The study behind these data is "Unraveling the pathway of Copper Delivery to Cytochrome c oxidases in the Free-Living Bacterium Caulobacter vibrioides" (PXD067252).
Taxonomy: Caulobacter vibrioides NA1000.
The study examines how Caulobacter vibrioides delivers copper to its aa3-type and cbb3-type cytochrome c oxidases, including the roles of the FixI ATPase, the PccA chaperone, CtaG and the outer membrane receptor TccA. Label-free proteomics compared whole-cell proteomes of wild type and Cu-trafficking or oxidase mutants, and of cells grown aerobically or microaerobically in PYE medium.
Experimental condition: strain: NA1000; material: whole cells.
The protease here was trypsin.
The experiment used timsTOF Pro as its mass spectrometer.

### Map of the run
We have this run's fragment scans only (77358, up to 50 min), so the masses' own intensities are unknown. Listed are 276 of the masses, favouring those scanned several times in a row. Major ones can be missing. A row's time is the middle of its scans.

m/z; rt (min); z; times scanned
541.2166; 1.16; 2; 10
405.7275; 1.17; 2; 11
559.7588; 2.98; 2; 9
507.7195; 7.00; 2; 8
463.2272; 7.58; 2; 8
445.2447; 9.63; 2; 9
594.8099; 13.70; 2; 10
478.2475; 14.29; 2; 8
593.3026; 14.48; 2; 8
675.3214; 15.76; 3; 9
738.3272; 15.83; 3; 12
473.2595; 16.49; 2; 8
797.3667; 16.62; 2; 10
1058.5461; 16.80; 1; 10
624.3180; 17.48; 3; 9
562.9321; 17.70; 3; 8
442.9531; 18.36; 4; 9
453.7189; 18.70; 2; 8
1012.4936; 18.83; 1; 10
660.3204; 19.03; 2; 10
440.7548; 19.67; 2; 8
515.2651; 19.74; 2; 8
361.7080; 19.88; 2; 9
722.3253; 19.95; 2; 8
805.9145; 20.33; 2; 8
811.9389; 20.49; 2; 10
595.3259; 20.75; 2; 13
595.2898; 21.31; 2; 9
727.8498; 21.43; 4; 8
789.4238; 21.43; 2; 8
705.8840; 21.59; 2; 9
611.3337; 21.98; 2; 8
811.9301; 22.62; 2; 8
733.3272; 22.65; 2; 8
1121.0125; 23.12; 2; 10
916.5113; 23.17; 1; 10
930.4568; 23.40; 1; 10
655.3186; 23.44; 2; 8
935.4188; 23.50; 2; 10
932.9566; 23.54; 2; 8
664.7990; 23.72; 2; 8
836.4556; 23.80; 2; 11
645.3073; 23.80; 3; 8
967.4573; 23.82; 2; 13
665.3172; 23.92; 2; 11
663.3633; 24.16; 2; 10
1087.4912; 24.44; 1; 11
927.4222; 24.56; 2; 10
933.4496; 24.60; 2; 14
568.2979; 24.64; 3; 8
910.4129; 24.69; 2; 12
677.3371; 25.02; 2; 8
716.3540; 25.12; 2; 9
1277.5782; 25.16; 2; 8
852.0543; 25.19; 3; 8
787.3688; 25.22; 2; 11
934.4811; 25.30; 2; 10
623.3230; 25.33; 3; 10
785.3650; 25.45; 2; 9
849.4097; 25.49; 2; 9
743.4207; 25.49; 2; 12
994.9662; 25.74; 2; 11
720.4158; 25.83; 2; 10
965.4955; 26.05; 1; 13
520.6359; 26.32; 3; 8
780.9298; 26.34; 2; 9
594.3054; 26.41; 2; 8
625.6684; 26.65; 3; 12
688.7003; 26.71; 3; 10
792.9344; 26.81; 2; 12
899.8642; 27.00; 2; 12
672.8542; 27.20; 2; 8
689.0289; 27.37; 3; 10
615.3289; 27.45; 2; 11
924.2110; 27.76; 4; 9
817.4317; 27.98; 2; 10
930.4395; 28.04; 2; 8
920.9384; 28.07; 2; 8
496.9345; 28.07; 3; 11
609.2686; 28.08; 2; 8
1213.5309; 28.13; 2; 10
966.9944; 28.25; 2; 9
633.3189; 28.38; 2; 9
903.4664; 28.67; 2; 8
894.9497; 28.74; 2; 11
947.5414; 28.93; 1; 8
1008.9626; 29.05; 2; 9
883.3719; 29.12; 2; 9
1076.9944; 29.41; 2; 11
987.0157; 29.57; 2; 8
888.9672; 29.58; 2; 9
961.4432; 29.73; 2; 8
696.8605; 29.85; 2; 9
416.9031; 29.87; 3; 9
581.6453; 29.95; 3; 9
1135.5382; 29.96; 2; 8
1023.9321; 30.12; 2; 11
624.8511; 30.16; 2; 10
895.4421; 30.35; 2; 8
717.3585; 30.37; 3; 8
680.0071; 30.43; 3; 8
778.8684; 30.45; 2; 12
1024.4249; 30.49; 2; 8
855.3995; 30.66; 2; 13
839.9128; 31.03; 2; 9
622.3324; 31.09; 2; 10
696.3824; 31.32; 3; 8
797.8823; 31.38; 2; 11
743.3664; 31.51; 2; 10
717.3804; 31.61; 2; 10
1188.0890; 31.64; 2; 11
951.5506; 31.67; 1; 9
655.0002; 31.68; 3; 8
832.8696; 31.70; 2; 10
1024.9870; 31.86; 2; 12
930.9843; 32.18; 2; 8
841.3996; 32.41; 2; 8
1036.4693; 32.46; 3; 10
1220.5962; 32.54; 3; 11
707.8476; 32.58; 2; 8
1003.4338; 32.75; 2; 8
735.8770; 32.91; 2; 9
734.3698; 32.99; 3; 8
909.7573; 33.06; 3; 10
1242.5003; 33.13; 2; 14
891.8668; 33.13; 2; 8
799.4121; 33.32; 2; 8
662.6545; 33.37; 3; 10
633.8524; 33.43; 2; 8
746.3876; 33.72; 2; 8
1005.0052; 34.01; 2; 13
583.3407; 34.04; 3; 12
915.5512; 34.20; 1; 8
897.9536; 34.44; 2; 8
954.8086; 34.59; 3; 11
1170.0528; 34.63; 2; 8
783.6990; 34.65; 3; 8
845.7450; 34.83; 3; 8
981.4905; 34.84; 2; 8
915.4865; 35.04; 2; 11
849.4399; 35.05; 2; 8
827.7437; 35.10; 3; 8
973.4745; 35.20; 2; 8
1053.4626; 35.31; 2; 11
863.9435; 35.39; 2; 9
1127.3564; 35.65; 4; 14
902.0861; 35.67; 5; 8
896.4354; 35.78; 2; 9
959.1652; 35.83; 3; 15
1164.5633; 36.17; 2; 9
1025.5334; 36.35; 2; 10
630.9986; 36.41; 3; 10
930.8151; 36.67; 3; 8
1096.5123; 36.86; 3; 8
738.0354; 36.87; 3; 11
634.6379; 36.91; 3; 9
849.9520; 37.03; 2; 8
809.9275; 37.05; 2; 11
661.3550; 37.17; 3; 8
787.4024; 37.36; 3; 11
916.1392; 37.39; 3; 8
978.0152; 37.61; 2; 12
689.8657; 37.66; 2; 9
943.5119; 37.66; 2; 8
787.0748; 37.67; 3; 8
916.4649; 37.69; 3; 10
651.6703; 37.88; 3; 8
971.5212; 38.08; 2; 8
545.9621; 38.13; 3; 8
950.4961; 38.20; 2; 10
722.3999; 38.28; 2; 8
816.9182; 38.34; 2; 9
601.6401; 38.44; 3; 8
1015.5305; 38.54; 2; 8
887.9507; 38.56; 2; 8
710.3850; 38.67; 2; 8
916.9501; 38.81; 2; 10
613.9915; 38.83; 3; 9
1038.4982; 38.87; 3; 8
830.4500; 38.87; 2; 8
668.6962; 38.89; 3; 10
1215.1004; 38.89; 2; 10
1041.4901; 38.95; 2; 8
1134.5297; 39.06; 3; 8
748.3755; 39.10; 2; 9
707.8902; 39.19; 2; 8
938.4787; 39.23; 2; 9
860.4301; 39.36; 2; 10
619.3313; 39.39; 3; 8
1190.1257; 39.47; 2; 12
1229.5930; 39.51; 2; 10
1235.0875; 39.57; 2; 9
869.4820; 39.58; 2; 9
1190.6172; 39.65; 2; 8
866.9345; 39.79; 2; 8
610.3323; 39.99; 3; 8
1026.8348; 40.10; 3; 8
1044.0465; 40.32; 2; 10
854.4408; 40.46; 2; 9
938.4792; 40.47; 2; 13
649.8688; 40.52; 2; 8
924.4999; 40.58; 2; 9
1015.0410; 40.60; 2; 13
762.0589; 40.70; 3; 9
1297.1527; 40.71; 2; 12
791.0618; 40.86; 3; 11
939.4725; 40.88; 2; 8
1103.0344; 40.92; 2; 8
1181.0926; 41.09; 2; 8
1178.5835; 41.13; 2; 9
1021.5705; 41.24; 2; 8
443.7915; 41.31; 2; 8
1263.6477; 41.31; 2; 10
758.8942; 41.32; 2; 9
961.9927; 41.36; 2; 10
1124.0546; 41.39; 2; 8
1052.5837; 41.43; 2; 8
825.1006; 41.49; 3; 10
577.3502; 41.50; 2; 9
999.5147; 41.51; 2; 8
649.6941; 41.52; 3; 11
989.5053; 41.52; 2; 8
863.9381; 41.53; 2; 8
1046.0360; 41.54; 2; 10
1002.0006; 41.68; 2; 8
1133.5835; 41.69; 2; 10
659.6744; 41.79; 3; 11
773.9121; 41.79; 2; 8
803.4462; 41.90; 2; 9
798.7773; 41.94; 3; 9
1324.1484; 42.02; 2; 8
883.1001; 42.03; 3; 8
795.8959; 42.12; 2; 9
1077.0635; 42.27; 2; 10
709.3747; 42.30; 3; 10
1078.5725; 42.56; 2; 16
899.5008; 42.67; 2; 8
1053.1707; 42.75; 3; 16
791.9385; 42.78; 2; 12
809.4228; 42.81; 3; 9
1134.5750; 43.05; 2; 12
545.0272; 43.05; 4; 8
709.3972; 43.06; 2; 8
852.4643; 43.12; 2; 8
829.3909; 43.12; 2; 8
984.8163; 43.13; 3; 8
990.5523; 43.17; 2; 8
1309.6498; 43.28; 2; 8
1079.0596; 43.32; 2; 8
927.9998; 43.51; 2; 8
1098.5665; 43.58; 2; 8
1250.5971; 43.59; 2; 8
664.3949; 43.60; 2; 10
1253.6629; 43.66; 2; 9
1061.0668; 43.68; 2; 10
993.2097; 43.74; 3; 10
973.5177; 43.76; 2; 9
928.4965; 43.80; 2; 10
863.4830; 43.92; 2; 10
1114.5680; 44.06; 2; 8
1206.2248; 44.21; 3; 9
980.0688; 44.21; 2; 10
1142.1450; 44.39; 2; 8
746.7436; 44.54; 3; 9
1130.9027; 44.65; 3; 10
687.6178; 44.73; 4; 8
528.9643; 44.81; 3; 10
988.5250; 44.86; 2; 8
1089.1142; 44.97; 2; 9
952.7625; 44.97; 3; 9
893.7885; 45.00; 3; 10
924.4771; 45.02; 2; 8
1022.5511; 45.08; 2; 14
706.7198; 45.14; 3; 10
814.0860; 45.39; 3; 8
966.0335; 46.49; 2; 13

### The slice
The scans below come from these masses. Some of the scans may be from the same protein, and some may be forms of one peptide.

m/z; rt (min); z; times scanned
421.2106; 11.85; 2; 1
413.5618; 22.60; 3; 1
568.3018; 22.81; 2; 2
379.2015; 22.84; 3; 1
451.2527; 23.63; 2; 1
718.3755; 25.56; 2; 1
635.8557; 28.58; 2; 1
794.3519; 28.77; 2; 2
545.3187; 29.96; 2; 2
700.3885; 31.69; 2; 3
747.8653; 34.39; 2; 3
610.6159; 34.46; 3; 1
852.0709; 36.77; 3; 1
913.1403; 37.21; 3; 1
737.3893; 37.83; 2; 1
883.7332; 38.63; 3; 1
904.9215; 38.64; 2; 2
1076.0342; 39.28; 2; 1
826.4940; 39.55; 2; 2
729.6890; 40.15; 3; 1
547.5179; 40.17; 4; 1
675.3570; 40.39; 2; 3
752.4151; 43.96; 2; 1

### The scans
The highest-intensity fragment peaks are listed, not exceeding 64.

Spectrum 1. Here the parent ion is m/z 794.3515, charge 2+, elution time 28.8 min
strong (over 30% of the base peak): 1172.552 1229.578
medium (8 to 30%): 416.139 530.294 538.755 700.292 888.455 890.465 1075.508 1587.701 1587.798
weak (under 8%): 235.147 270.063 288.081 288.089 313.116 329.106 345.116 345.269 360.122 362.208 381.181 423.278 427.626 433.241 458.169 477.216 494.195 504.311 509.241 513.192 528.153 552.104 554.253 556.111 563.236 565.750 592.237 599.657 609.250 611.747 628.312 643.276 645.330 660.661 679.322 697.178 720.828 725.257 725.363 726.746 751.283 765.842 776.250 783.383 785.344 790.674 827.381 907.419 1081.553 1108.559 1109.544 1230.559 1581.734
Candidate peptides:
#1 DDGAGPPADFDPAQSK (99%)
Peak assignments: [(362.208, "y3 +QSK"), (433.241, "y4 +A"), (530.294, "y5 +P"), (645.330, "y6 +D"), (907.419, "y8 +DF"), (1075.508, "y10 +PA"), (1172.552, "y11 +P"), (1229.578, "y12 +G"), (679.322, "y14 2+ +GA"), (288.081, "b3 +DDG"), (416.139, "b5 +AG"), (513.192, "b6 +P"), (592.237, "b7-H2O"), (785.344, "prec-H2O 2+"), (1587.701, "prec"), (643.276, "int(PPADFD)")]

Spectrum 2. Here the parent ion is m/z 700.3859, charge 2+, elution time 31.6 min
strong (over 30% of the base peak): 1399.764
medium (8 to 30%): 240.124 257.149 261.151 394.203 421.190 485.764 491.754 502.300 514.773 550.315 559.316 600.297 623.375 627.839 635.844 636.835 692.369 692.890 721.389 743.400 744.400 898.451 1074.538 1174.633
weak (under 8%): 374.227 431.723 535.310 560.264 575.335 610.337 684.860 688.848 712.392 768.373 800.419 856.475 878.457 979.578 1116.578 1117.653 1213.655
Candidate peptides:
#1 WPHLNHIQLNK (90%)
Peak assignments: [(261.151, "y2 +NK"), (374.227, "y3 +L"), (502.300, "y4 +Q"), (1213.655, "y10"), (421.190, "b3 +WPH"), (898.451, "b7")]

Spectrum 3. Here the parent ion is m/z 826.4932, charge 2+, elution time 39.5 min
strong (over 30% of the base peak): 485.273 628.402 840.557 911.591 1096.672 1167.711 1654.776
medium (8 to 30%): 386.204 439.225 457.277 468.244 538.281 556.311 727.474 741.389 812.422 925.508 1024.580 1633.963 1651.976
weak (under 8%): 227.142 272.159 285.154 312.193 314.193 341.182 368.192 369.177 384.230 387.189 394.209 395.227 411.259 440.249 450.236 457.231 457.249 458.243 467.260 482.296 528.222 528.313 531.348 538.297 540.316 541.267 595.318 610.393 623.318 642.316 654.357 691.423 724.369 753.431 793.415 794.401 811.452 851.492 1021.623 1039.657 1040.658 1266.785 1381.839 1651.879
Candidate peptides:
#1 TAVNVAGQALVPTLVAK (99%)
Peak assignments: [(531.348, "y5"), (628.402, "y6 +P"), (727.474, "y7 +V"), (840.557, "y8 +L"), (911.591, "y9 +A"), (1039.657, "y10 +Q"), (1096.672, "y11 +G"), (1167.711, "y12 +A"), (1266.785, "y13 +V"), (272.159, "b3 +TAV"), (386.204, "b4 +N"), (485.273, "b5 +V"), (556.311, "b6 +A"), (741.389, "b8 +GQ"), (812.422, "b9 +A"), (925.508, "b10 +L"), (1024.580, "b11 +V"), (610.393, "y6-H2O"), (368.192, "b4-H2O"), (369.177, "b4-NH3"), (467.260, "b5-H2O"), (468.244, "b5-NH3"), (538.297, "b6-H2O"), (595.318, "b7-H2O"), (724.369, "b8-NH3"), (457.277, "a5"), (528.313, "a6"), (1651.976, "prec"), (285.154, "int(AVN)"), (312.193, "int(PTL)"), (411.259, "int(LVPT)"), (482.296, "int(PTLVA)"), (1040.658, "y10 M+1")]

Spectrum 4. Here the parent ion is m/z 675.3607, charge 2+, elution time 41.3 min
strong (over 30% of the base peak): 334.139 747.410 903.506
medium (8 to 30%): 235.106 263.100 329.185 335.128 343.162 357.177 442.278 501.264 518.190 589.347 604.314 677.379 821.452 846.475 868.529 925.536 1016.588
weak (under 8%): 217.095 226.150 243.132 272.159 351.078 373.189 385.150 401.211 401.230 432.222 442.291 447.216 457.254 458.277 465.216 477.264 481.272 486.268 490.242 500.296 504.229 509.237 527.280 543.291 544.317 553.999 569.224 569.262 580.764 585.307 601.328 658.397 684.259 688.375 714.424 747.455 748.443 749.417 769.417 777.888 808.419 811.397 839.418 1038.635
Candidate peptides:
#1 FDAIGVASFGPIR (99%)
Peak assignments: [(442.278, "y4"), (589.347, "y5 +F"), (747.410, "y7 +AS"), (846.475, "y8 +V"), (903.506, "y9 +G"), (1016.588, "y10 +I"), (544.317, "y11 2+ +A"), (263.100, "b2 +FD"), (334.139, "b3 +A"), (447.216, "b4 +I"), (585.307, "b6-H2O"), (235.106, "a2"), (357.177, "int(DAIG)")]

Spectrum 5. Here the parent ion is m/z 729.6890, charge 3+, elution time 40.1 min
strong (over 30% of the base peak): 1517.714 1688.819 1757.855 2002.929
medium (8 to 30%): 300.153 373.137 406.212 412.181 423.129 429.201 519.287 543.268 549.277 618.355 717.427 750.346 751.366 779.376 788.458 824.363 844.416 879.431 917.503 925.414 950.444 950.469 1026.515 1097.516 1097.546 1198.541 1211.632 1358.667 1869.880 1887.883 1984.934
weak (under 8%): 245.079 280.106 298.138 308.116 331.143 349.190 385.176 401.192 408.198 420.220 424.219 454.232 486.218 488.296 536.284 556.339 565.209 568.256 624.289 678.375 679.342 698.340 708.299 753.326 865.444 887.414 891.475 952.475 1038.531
Candidate peptides:
#1 ALDEAGIC(cam)FLFAQAHHGAMK (99%)
Peak assignments: [(349.190, "y3 +AMK"), (406.212, "y4 +G"), (543.268, "y5 +H"), (751.366, "y7 +AH"), (879.431, "y8 +Q"), (950.469, "y9 +A"), (1097.516, "y10 +F"), (549.277, "y10 2+"), (679.342, "y12 2+ +FL"), (1517.714, "y13 +C(cam)"), (844.416, "y15 2+ +GI"), (1887.883, "y17 +EA"), (2002.929, "y18 +D"), (300.153, "b3 +ALD"), (429.201, "b4 +E"), (1869.880, "y17-H2O"), (1984.934, "y18-H2O"), (245.079, "int(DE)"), (331.143, "int(GIC(cam))"), (373.137, "int(DEAG)"), (408.198, "int(AQAH)"), (568.256, "int(C(cam)FLF)")]

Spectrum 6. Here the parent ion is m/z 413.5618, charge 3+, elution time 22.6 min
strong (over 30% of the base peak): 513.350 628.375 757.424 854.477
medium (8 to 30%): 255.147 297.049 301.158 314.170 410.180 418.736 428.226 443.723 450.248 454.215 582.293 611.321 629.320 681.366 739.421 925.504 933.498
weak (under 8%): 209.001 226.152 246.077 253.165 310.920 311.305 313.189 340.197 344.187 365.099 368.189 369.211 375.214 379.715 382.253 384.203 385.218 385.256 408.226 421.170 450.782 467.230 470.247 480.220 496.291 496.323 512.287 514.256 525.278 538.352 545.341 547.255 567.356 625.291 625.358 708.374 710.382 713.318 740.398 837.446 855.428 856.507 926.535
Candidate peptides:
#1 IEAAPEDIRPK (99%)
Peak assignments: [(513.350, "y4"), (628.375, "y5 +D"), (757.424, "y6 +E"), (854.477, "y7 +P"), (925.504, "y8 +A"), (314.170, "b3 +IEA"), (226.152, "y2-H2O"), (382.253, "y3-H2O"), (496.323, "y4-NH3"), (739.421, "y6-H2O"), (740.398, "y6-NH3"), (837.446, "y7-NH3"), (418.736, "y7-H2O 2+"), (385.218, "int(DIR)")]

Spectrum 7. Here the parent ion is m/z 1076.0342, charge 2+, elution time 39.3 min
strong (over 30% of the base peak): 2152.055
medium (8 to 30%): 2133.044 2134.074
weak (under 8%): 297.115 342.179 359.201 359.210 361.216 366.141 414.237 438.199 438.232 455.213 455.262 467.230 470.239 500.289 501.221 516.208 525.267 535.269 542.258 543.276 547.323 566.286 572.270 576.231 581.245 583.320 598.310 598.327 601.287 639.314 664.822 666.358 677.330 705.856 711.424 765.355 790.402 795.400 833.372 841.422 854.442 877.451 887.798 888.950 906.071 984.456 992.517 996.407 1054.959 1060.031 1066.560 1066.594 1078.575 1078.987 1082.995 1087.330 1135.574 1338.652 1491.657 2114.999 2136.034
Candidate peptides:
#1 GVNAQLTEGFTDEEISVVSR (90%)
Peak assignments: [(361.216, "y3 +VSR"), (547.323, "y5 +SV"), (1338.652, "y12"), (841.422, "y15 2+ +LTE"), (342.179, "b4"), (470.239, "b5 +Q"), (583.320, "b6 +L"), (1491.657, "b14"), (566.286, "b6-NH3"), (666.358, "b7-H2O"), (795.400, "b8-H2O")]

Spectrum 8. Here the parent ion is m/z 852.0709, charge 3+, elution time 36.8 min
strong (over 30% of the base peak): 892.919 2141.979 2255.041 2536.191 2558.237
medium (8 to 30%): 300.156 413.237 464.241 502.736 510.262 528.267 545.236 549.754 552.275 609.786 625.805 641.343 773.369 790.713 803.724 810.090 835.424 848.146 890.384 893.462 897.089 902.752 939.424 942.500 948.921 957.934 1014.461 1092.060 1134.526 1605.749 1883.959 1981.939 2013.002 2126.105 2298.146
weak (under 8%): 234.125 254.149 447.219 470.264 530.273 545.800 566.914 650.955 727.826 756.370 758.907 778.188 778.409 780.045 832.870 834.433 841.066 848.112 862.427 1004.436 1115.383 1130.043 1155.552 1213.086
Candidate peptides:
#1 EGILDLEAYNRPGSHADAAFHAAE (90%)
Peak assignments: [(892.919, "y17 2+"), (2141.979, "y20 +DLE"), (2255.041, "y21 +L"), (1213.086, "y23 2+ +GI"), (300.156, "b3 +EGI"), (413.237, "b4 +L"), (528.267, "b5 +D"), (641.343, "b6 +L"), (862.427, "b16 2+"), (948.921, "y18-NH3 2+"), (510.262, "b5-H2O")]

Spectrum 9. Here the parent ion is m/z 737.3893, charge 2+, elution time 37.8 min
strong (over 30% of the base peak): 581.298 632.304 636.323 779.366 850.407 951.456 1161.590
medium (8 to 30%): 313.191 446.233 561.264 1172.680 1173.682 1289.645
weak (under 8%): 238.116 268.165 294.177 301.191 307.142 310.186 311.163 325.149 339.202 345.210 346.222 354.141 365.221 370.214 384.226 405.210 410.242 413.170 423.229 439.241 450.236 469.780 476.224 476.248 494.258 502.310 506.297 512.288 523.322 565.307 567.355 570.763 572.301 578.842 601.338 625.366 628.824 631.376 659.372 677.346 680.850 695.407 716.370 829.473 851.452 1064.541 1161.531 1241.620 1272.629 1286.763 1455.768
Candidate peptides:
#1 LAQPITAFADAAER (99%)
Peak assignments: [(446.233, "y4"), (561.264, "y5 +D"), (632.304, "y6 +A"), (779.366, "y7 +F"), (850.407, "y8 +A"), (951.456, "y9 +T"), (476.224, "y9 2+"), (1064.541, "y10 +I"), (1161.590, "y11 +P"), (581.298, "y11 2+"), (1289.645, "y12 +Q"), (680.850, "y13 2+ +A"), (313.191, "b3 +LAQ"), (410.242, "b4 +P"), (523.322, "b5 +I"), (695.407, "b7 +TA"), (572.301, "y11-H2O 2+"), (1272.629, "y12-NH3"), (636.323, "y12-H2O 2+"), (506.297, "b5-NH3"), (339.202, "int(QPI)"), (601.338, "int(PITAFA)")]

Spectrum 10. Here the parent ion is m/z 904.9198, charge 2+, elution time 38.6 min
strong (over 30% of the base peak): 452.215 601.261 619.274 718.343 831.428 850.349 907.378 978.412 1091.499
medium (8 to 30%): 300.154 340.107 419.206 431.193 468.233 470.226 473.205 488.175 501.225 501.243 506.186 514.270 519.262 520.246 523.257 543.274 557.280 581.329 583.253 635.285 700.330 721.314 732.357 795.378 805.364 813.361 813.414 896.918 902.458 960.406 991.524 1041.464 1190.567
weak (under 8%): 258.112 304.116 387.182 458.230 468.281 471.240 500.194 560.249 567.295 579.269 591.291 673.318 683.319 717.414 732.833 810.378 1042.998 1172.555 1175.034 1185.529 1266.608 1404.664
Candidate peptides:
#1 DALSTMVLAGESDTGADR (99%)
Peak assignments: [(519.262, "y5"), (721.314, "y7 +SD"), (850.349, "y8 +E"), (907.378, "y9 +G"), (978.412, "y10 +A"), (1091.499, "y11 +L"), (1190.567, "y12 +V"), (300.154, "b3 +DAL"), (387.182, "b4 +S"), (619.274, "b6 +TM"), (718.343, "b7 +V"), (831.428, "b8 +L"), (902.458, "b9 +A"), (501.243, "y5-H2O"), (960.406, "y10-H2O"), (1172.555, "y12-H2O"), (1404.664, "y14-H2O"), (470.226, "b5-H2O"), (601.261, "b6-H2O"), (700.330, "b7-H2O"), (813.414, "b8-H2O"), (304.116, "int(SDT)")]

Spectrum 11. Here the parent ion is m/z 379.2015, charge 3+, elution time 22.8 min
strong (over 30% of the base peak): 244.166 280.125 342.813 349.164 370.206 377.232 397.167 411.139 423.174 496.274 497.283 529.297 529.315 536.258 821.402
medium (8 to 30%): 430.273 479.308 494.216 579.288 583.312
Candidate peptides:
#1 AMGHPILGDPK (90%)
Peak assignments: [(244.166, "y2 +PK"), (529.297, "y5 +LGD"), (397.167, "b4"), (494.216, "b5 +P")]

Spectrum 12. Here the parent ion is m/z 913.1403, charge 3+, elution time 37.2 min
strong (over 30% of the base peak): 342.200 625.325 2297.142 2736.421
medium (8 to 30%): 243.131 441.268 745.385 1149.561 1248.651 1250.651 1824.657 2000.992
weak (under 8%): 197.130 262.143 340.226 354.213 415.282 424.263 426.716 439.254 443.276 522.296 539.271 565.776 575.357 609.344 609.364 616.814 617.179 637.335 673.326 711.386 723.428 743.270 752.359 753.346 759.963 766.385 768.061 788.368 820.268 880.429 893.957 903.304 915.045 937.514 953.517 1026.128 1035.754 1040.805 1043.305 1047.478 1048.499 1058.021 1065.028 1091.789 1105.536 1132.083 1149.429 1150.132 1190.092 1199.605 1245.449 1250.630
Candidate peptides:
#1 ELVVPAQPKDPDAQPAETEFVTISR (90%)
Peak assignments: [(575.357, "y5"), (625.325, "y11 2+"), (2000.992, "y18"), (1065.028, "y19 2+ +Q"), (2297.142, "y21 +PA"), (243.131, "b2 +EL"), (342.200, "b3 +V"), (441.268, "b4 +V"), (609.364, "b6 +PA"), (616.814, "y11-NH3 2+"), (1190.092, "y22-NH3 2+"), (197.130, "int(VP)"), (354.213, "int(QPK)"), (637.335, "int(PAQPKD)")]

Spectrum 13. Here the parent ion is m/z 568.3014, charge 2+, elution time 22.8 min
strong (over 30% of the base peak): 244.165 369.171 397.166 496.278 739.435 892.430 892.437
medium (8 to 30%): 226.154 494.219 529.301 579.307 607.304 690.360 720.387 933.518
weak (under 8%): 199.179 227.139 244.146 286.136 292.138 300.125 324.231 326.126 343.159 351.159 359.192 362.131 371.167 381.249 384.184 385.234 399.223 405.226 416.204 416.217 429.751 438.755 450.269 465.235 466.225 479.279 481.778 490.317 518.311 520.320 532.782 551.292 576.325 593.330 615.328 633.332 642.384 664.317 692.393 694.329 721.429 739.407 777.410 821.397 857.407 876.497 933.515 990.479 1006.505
The same neutral mass as scan 11, in a different charge state and at about the same time. Shared peaks include that scan's b4, b5, y2 and y5.
Candidate peptides:
#1 AMGHPILGDPK (99%)
Peak assignments: [(244.165, "y2 +PK"), (359.192, "y3 +D"), (416.217, "y4 +G"), (529.301, "y5 +L"), (642.384, "y6 +I"), (739.435, "y7 +P"), (876.497, "y8 +H"), (438.755, "y8 2+"), (933.515, "y9 +G"), (532.782, "y10 2+ +M"), (397.166, "b4"), (494.219, "b5 +P"), (607.304, "b6 +I"), (720.387, "b7 +L"), (777.410, "b8 +G"), (892.437, "b9 +D"), (226.154, "y2-H2O"), (227.139, "y2-NH3"), (721.429, "y7-H2O"), (429.751, "y8-H2O 2+"), (369.171, "a4"), (466.225, "a5"), (579.307, "a6"), (692.393, "a7"), (324.231, "int(PIL)"), (326.126, "int(MGH)"), (381.249, "int(PILG)"), (399.223, "int(ILGD)"), (405.226, "int(GHPI)"), (496.278, "int(PILGD)"), (593.330, "int(PILGDP)")]

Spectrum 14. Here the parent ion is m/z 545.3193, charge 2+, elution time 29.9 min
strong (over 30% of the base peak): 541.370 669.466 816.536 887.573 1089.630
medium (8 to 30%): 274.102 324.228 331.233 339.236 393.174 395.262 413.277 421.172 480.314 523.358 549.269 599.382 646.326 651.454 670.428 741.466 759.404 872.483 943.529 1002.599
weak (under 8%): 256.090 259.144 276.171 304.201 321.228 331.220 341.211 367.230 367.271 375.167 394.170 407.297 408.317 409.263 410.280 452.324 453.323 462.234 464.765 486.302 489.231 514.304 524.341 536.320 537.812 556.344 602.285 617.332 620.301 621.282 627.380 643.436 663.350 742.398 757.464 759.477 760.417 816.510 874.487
Candidate peptides:
#1 SDAFKPLLAK (99%)
Peak assignments: [(331.233, "y3 +LAK"), (541.370, "y5 +PL"), (669.466, "y6 +K"), (816.536, "y7 +F"), (887.573, "y8 +A"), (1002.599, "y9 +D"), (274.102, "b3 +SDA"), (421.172, "b4 +F"), (549.269, "b5 +K"), (646.326, "b6 +P"), (759.404, "b7 +L"), (872.483, "b8 +L"), (943.529, "b9 +A"), (524.341, "y5-NH3"), (256.090, "b3-H2O"), (536.320, "prec-H2O 2+"), (1089.630, "prec"), (276.171, "int(FK)"), (324.228, "int(PLL)"), (395.262, "int(PLLA)"), (452.324, "int(KPLL)"), (462.234, "int(DAFK)")]

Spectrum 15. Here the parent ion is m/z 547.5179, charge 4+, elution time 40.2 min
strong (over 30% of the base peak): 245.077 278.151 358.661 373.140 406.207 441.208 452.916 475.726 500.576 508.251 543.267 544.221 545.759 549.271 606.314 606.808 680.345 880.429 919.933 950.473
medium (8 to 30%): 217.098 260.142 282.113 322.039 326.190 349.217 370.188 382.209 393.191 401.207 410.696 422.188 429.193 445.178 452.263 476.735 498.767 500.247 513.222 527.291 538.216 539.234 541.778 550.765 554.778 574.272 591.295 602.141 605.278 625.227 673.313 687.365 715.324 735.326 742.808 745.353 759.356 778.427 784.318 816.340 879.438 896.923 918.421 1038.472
The same neutral mass as scan 5, at another charge and at about the same time. The peaks in common include scan 5's b4, y4, y5, y8, y9 and y10 2+.
Candidate peptides:
#1 ALDEAGIC(cam)FLFAQAHHGAMK (90%)
Peak assignments: [(278.151, "y2 +MK"), (406.207, "y4 +GA"), (543.267, "y5 +H"), (879.438, "y8 +QAH"), (950.473, "y9 +A"), (475.726, "y9 2+"), (549.271, "y10 2+ +F"), (759.356, "y13 2+ +C(cam)FL"), (429.193, "b4"), (919.933, "b17 2+"), (260.142, "y2-H2O"), (539.234, "b6-H2O")]

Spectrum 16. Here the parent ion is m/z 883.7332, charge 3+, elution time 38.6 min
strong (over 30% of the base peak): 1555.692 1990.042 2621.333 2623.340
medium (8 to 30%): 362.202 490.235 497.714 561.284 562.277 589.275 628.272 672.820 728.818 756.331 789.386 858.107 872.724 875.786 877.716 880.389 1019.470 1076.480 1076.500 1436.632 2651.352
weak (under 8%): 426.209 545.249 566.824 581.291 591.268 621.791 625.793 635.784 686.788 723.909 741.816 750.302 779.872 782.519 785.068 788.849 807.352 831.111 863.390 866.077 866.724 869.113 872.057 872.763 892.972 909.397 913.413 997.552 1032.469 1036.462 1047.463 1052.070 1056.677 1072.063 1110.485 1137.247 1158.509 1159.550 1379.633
Candidate peptides:
#1 AWSVHGSGMDELTTTGETEVAEWR (90%)
Peak assignments: [(490.235, "y3 +EWR"), (561.284, "y4 +A"), (789.386, "y6 +EV"), (1019.470, "y8 +ET"), (1076.500, "y9 +G"), (589.275, "y10 2+ +T"), (1379.633, "y12 +TT"), (581.291, "b5"), (913.413, "b9"), (635.784, "b12 2+ +DEL"), (880.389, "b17 2+"), (1159.550, "y10-H2O"), (426.209, "b4-H2O"), (1555.692, "b15-H2O"), (877.716, "prec-H2O 3+")]

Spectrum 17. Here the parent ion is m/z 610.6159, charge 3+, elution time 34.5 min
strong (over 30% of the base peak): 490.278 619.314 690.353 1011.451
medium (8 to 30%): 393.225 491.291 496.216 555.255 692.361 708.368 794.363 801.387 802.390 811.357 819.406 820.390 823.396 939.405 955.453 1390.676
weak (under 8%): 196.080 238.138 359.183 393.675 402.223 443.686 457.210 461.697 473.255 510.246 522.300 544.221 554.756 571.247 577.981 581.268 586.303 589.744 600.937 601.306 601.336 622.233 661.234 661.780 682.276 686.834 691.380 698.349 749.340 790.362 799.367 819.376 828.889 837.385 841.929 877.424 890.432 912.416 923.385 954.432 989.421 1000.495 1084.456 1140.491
Candidate peptides:
#1 KFGFSEDEAEAEPFAR (99%)
Peak assignments: [(393.225, "y3 +FAR"), (490.278, "y4 +P"), (619.314, "y5 +E"), (690.353, "y6 +A"), (819.406, "y7 +E"), (890.432, "y8 +A"), (510.246, "y9 2+ +E"), (749.340, "y13 2+"), (811.357, "b7"), (1011.451, "b9 +EA"), (1140.491, "b10 +E"), (473.255, "y4-NH3"), (601.306, "y5-H2O"), (801.387, "y7-H2O"), (923.385, "b8-NH3"), (461.697, "b8-H2O 2+"), (661.780, "b12-H2O 2+"), (802.390, "y7-H2O M+1")]

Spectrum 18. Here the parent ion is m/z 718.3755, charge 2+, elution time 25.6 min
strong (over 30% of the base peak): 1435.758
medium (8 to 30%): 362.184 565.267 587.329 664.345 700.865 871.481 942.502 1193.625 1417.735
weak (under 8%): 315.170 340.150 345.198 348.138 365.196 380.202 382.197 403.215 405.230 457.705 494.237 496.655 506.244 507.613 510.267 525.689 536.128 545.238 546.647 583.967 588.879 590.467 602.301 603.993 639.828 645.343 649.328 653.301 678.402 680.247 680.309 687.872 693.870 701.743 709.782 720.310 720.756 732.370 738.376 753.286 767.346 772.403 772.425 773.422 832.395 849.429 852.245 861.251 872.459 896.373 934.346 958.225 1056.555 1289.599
Candidate peptides:
#1 ELHNAVGQPAPFR (99%)
Peak assignments: [(587.329, "y5"), (772.403, "y7 +GQ"), (871.481, "y8 +V"), (942.502, "y9 +A"), (1056.555, "y10 +N"), (1193.625, "y11 +H"), (494.237, "b4"), (565.267, "b5 +A"), (664.345, "b6 +V"), (849.429, "b8 +GQ"), (645.343, "y12-NH3 2+"), (362.184, "b3-H2O"), (832.395, "b8-NH3"), (365.196, "int(LHN)")]

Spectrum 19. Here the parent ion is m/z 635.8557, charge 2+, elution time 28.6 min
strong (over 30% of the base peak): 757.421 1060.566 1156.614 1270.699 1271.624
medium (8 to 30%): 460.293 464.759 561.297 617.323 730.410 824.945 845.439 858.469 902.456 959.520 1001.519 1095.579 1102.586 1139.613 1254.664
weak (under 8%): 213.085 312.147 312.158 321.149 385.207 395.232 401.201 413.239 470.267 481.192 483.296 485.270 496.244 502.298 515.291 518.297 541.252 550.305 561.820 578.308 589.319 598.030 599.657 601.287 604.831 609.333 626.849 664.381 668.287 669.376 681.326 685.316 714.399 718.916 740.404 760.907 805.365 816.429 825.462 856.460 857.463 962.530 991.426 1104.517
Candidate peptides:
#1 IPTTTPAETLAR (99%)
Peak assignments: [(460.293, "y4"), (757.421, "y7 +PAE"), (858.469, "y8 +T"), (959.520, "y9 +T"), (1060.566, "y10 +T"), (413.239, "b4"), (740.404, "y7-NH3"), (1139.613, "y11-H2O"), (395.232, "b4-H2O"), (626.849, "prec-H2O 2+"), (1270.699, "prec"), (401.201, "int(PTTT)")]
Probable co-eluting peptide: VATVGDIDANVAK/2 at m/z 636.84, with y5 502.298, y6 617.323, y7 730.410, y8 845.439, y9 902.456

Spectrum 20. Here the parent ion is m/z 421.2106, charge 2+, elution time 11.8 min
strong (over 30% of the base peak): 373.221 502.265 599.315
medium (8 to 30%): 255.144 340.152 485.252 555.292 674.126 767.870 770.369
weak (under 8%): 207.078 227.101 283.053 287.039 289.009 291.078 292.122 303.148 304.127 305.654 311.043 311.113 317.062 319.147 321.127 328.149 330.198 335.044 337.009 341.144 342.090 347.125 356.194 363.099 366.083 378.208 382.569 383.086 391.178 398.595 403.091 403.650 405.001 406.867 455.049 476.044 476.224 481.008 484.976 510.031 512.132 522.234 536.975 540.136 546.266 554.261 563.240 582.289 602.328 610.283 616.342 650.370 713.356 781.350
Candidate peptides:
#1 AGNPETPR (99%)
Peak assignments: [(373.221, "y3 +TPR"), (502.265, "y4 +E"), (599.315, "y5 +P"), (713.356, "y6 +N"), (770.369, "y7 +G"), (255.144, "y2-NH3"), (356.194, "y3-NH3"), (582.289, "y5-NH3"), (227.101, "int(PE)"), (328.149, "int(PET)"), (341.144, "int(NPE)")]

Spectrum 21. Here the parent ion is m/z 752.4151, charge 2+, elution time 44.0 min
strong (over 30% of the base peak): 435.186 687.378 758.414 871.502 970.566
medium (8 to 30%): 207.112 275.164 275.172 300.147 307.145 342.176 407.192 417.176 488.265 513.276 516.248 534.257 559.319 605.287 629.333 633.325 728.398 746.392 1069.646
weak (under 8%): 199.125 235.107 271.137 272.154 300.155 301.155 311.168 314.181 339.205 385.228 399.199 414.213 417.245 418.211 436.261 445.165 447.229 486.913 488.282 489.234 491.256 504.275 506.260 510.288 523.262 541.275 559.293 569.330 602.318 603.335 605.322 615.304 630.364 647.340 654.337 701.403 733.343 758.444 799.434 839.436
Candidate peptides:
#1 SFAEVVLAGAAAAAGAK (99%)
Peak assignments: [(275.172, "y3 +GAK"), (417.245, "y5 +AA"), (488.282, "y6 +A"), (559.319, "y7 +A"), (630.364, "y8 +A"), (687.378, "y9 +G"), (758.414, "y10 +A"), (871.502, "y11 +L"), (970.566, "y12 +V"), (1069.646, "y13 +V"), (235.107, "b2 +SF"), (435.186, "b4 +AE"), (534.257, "b5 +V"), (633.325, "b6 +V"), (417.176, "b4-H2O"), (516.248, "b5-H2O"), (728.398, "b7-H2O"), (799.434, "b8-H2O"), (207.112, "a2"), (407.192, "a4"), (506.260, "a5"), (300.155, "int(AEV)")]

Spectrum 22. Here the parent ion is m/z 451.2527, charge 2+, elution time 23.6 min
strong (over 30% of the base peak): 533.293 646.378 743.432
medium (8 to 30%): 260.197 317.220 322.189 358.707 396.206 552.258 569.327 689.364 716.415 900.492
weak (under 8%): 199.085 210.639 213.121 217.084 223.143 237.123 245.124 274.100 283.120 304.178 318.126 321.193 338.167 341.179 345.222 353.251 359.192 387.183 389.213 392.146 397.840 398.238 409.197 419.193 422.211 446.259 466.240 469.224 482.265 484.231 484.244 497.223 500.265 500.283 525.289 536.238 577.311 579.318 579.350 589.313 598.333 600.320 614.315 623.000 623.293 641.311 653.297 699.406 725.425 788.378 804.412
Candidate peptides:
#1 SAPLSEGLK (99%)
Peak assignments: [(260.197, "y2 +LK"), (317.220, "y3 +G"), (446.259, "y4 +E"), (533.293, "y5 +S"), (646.378, "y6 +L"), (743.432, "y7 +P"), (725.425, "y7-H2O"), (217.084, "int(SE)"), (484.244, "int(PLSEG)")]

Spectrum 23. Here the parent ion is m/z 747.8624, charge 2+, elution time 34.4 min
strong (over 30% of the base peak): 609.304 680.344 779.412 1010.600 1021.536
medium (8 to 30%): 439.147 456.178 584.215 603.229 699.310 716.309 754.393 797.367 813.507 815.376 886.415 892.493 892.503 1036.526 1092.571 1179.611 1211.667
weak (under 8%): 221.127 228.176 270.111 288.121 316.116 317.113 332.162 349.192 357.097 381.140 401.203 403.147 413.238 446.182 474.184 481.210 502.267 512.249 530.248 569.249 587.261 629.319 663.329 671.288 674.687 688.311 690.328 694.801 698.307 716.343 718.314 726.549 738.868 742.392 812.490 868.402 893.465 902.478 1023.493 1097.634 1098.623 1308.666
Candidate peptides:
#1 GEESAELVAPYAMK (99%)
Peak assignments: [(349.192, "y3 +AMK"), (512.249, "y4 +Y"), (609.304, "y5 +P"), (680.344, "y6 +A"), (779.412, "y7 +V"), (892.493, "y8 +L"), (1021.536, "y9 +E"), (1092.571, "y10 +A"), (1179.611, "y11 +S"), (1308.666, "y12 +E"), (316.116, "b3 +GEE"), (403.147, "b4 +S"), (474.184, "b5 +A"), (603.229, "b6 +E"), (716.309, "b7 +L"), (815.376, "b8 +V"), (886.415, "b9 +A"), (332.162, "y3-NH3"), (663.329, "y6-NH3"), (502.267, "y9-H2O 2+"), (456.178, "b5-H2O"), (698.307, "b7-H2O"), (797.367, "b8-H2O"), (868.402, "b9-H2O"), (288.121, "a3"), (688.311, "a7"), (738.868, "prec-H2O 2+"), (401.203, "int(SAEL)"), (413.238, "int(AELV)")]

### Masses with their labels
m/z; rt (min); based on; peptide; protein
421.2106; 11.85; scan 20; AGNPETPR; histidine kinase (A0A0H3C621)
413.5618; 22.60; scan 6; IEAAPEDIRPK; histidine kinase (A0A0H3C621)
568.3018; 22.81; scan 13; AMGHPILGDPK; Pseudouridine synthase (A0A0H3C9P6)
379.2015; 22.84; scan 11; AMGHPILGDPK; Pseudouridine synthase (A0A0H3C9P6)
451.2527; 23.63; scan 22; SAPLSEGLK; Pseudouridine synthase (A0A0H3C9P6)
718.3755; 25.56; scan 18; ELHNAVGQPAPFR; narX
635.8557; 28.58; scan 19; IPTTTPAETLAR; fructokinase (A0A0H3C5W7)
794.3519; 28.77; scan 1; DDGAGPPADFDPAQSK; narX
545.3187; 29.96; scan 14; SDAFKPLLAK; trpD
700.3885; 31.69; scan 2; WPHLNHIQLNK; Pseudouridine synthase (A0A0H3C9P6)
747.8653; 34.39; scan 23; GEESAELVAPYAMK; Carboxypeptidase Q (A0A0H3CB13)
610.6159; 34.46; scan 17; KFGFSEDEAEAEPFAR; Pseudouridine synthase (A0A0H3C9P6)
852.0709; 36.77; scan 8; EGILDLEAYNRPGSHADAAFHAAE; Proton/sodium-glutamate symport protein (A0A0H3C8S5)
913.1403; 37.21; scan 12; ELVVPAQPKDPDAQPAETEFVTISR; Pseudouridine synthase (A0A0H3C9P6)
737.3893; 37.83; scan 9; LAQPITAFADAAER; histidine kinase (A0A0H3C621)
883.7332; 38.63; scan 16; AWSVHGSGMDELTTTGETEVAEWR; trpD
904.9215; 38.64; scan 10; DALSTMVLAGESDTGADR; Carboxypeptidase Q (A0A0H3CB13)
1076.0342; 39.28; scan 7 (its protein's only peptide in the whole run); GVNAQLTEGFTDEEISVVSR; MarR/EmrR-family transcriptional regulator (A0A0H3C4H6) (rests on one peptide)
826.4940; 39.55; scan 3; TAVNVAGQALVPTLVAK; Proton/sodium-glutamate symport protein (A0A0H3C8S5)
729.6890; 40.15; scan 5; ALDEAGIC(cam)FLFAQAHHGAMK; trpD
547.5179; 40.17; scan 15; ALDEAGIC(cam)FLFAQAHHGAMK; trpD
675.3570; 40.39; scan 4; FDAIGVASFGPIR; fructokinase (A0A0H3C5W7)
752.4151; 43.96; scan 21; SFAEVVLAGAAAAAGAK; narX

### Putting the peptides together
- Scans 1, 18 and 21: 3 peptides of histidine kinase (narX, A0A0H3CCY4). These scans cover residues 184-213 and 274-289 of its 327 residues.
- Scans 2, 11, 12, 13, 17 and 22: 5 peptides of Pseudouridine synthase (CCNA_02059, A0A0H3C9P6). These scans cover residues 28-38, 202-226, 252-262, 268-276 and 310-325 of its 331 residues.
- Scans 3 and 8: 2 peptides of Proton/sodium-glutamate symport protein (CCNA_01161, A0A0H3C8S5). These scans cover residues 407-423 and 425-448 of its 448 residues.
- Scans 4 and 19: 2 peptides of fructokinase (CCNA_01192, A0A0H3C5W7). These scans cover residues 36-47 and 59-71 of its 307 residues.
- Scans 5, 14, 15 and 16: 3 peptides of Anthranilate phosphoribosyltransferase (trpD, B8GWP8). These scans cover residues 2-11, 143-162 and 217-240 of its 341 residues.
- Scans 6, 9 and 20: 3 peptides of histidine kinase (CCNA_01239, A0A0H3C621). These scans cover residues 77-84, 221-234 and 295-305 of its 475 residues.
- Scans 10 and 23: 2 peptides of Carboxypeptidase Q (CCNA_02627, A0A0H3CB13). These scans cover residues 95-108 and 337-354 of its 467 residues.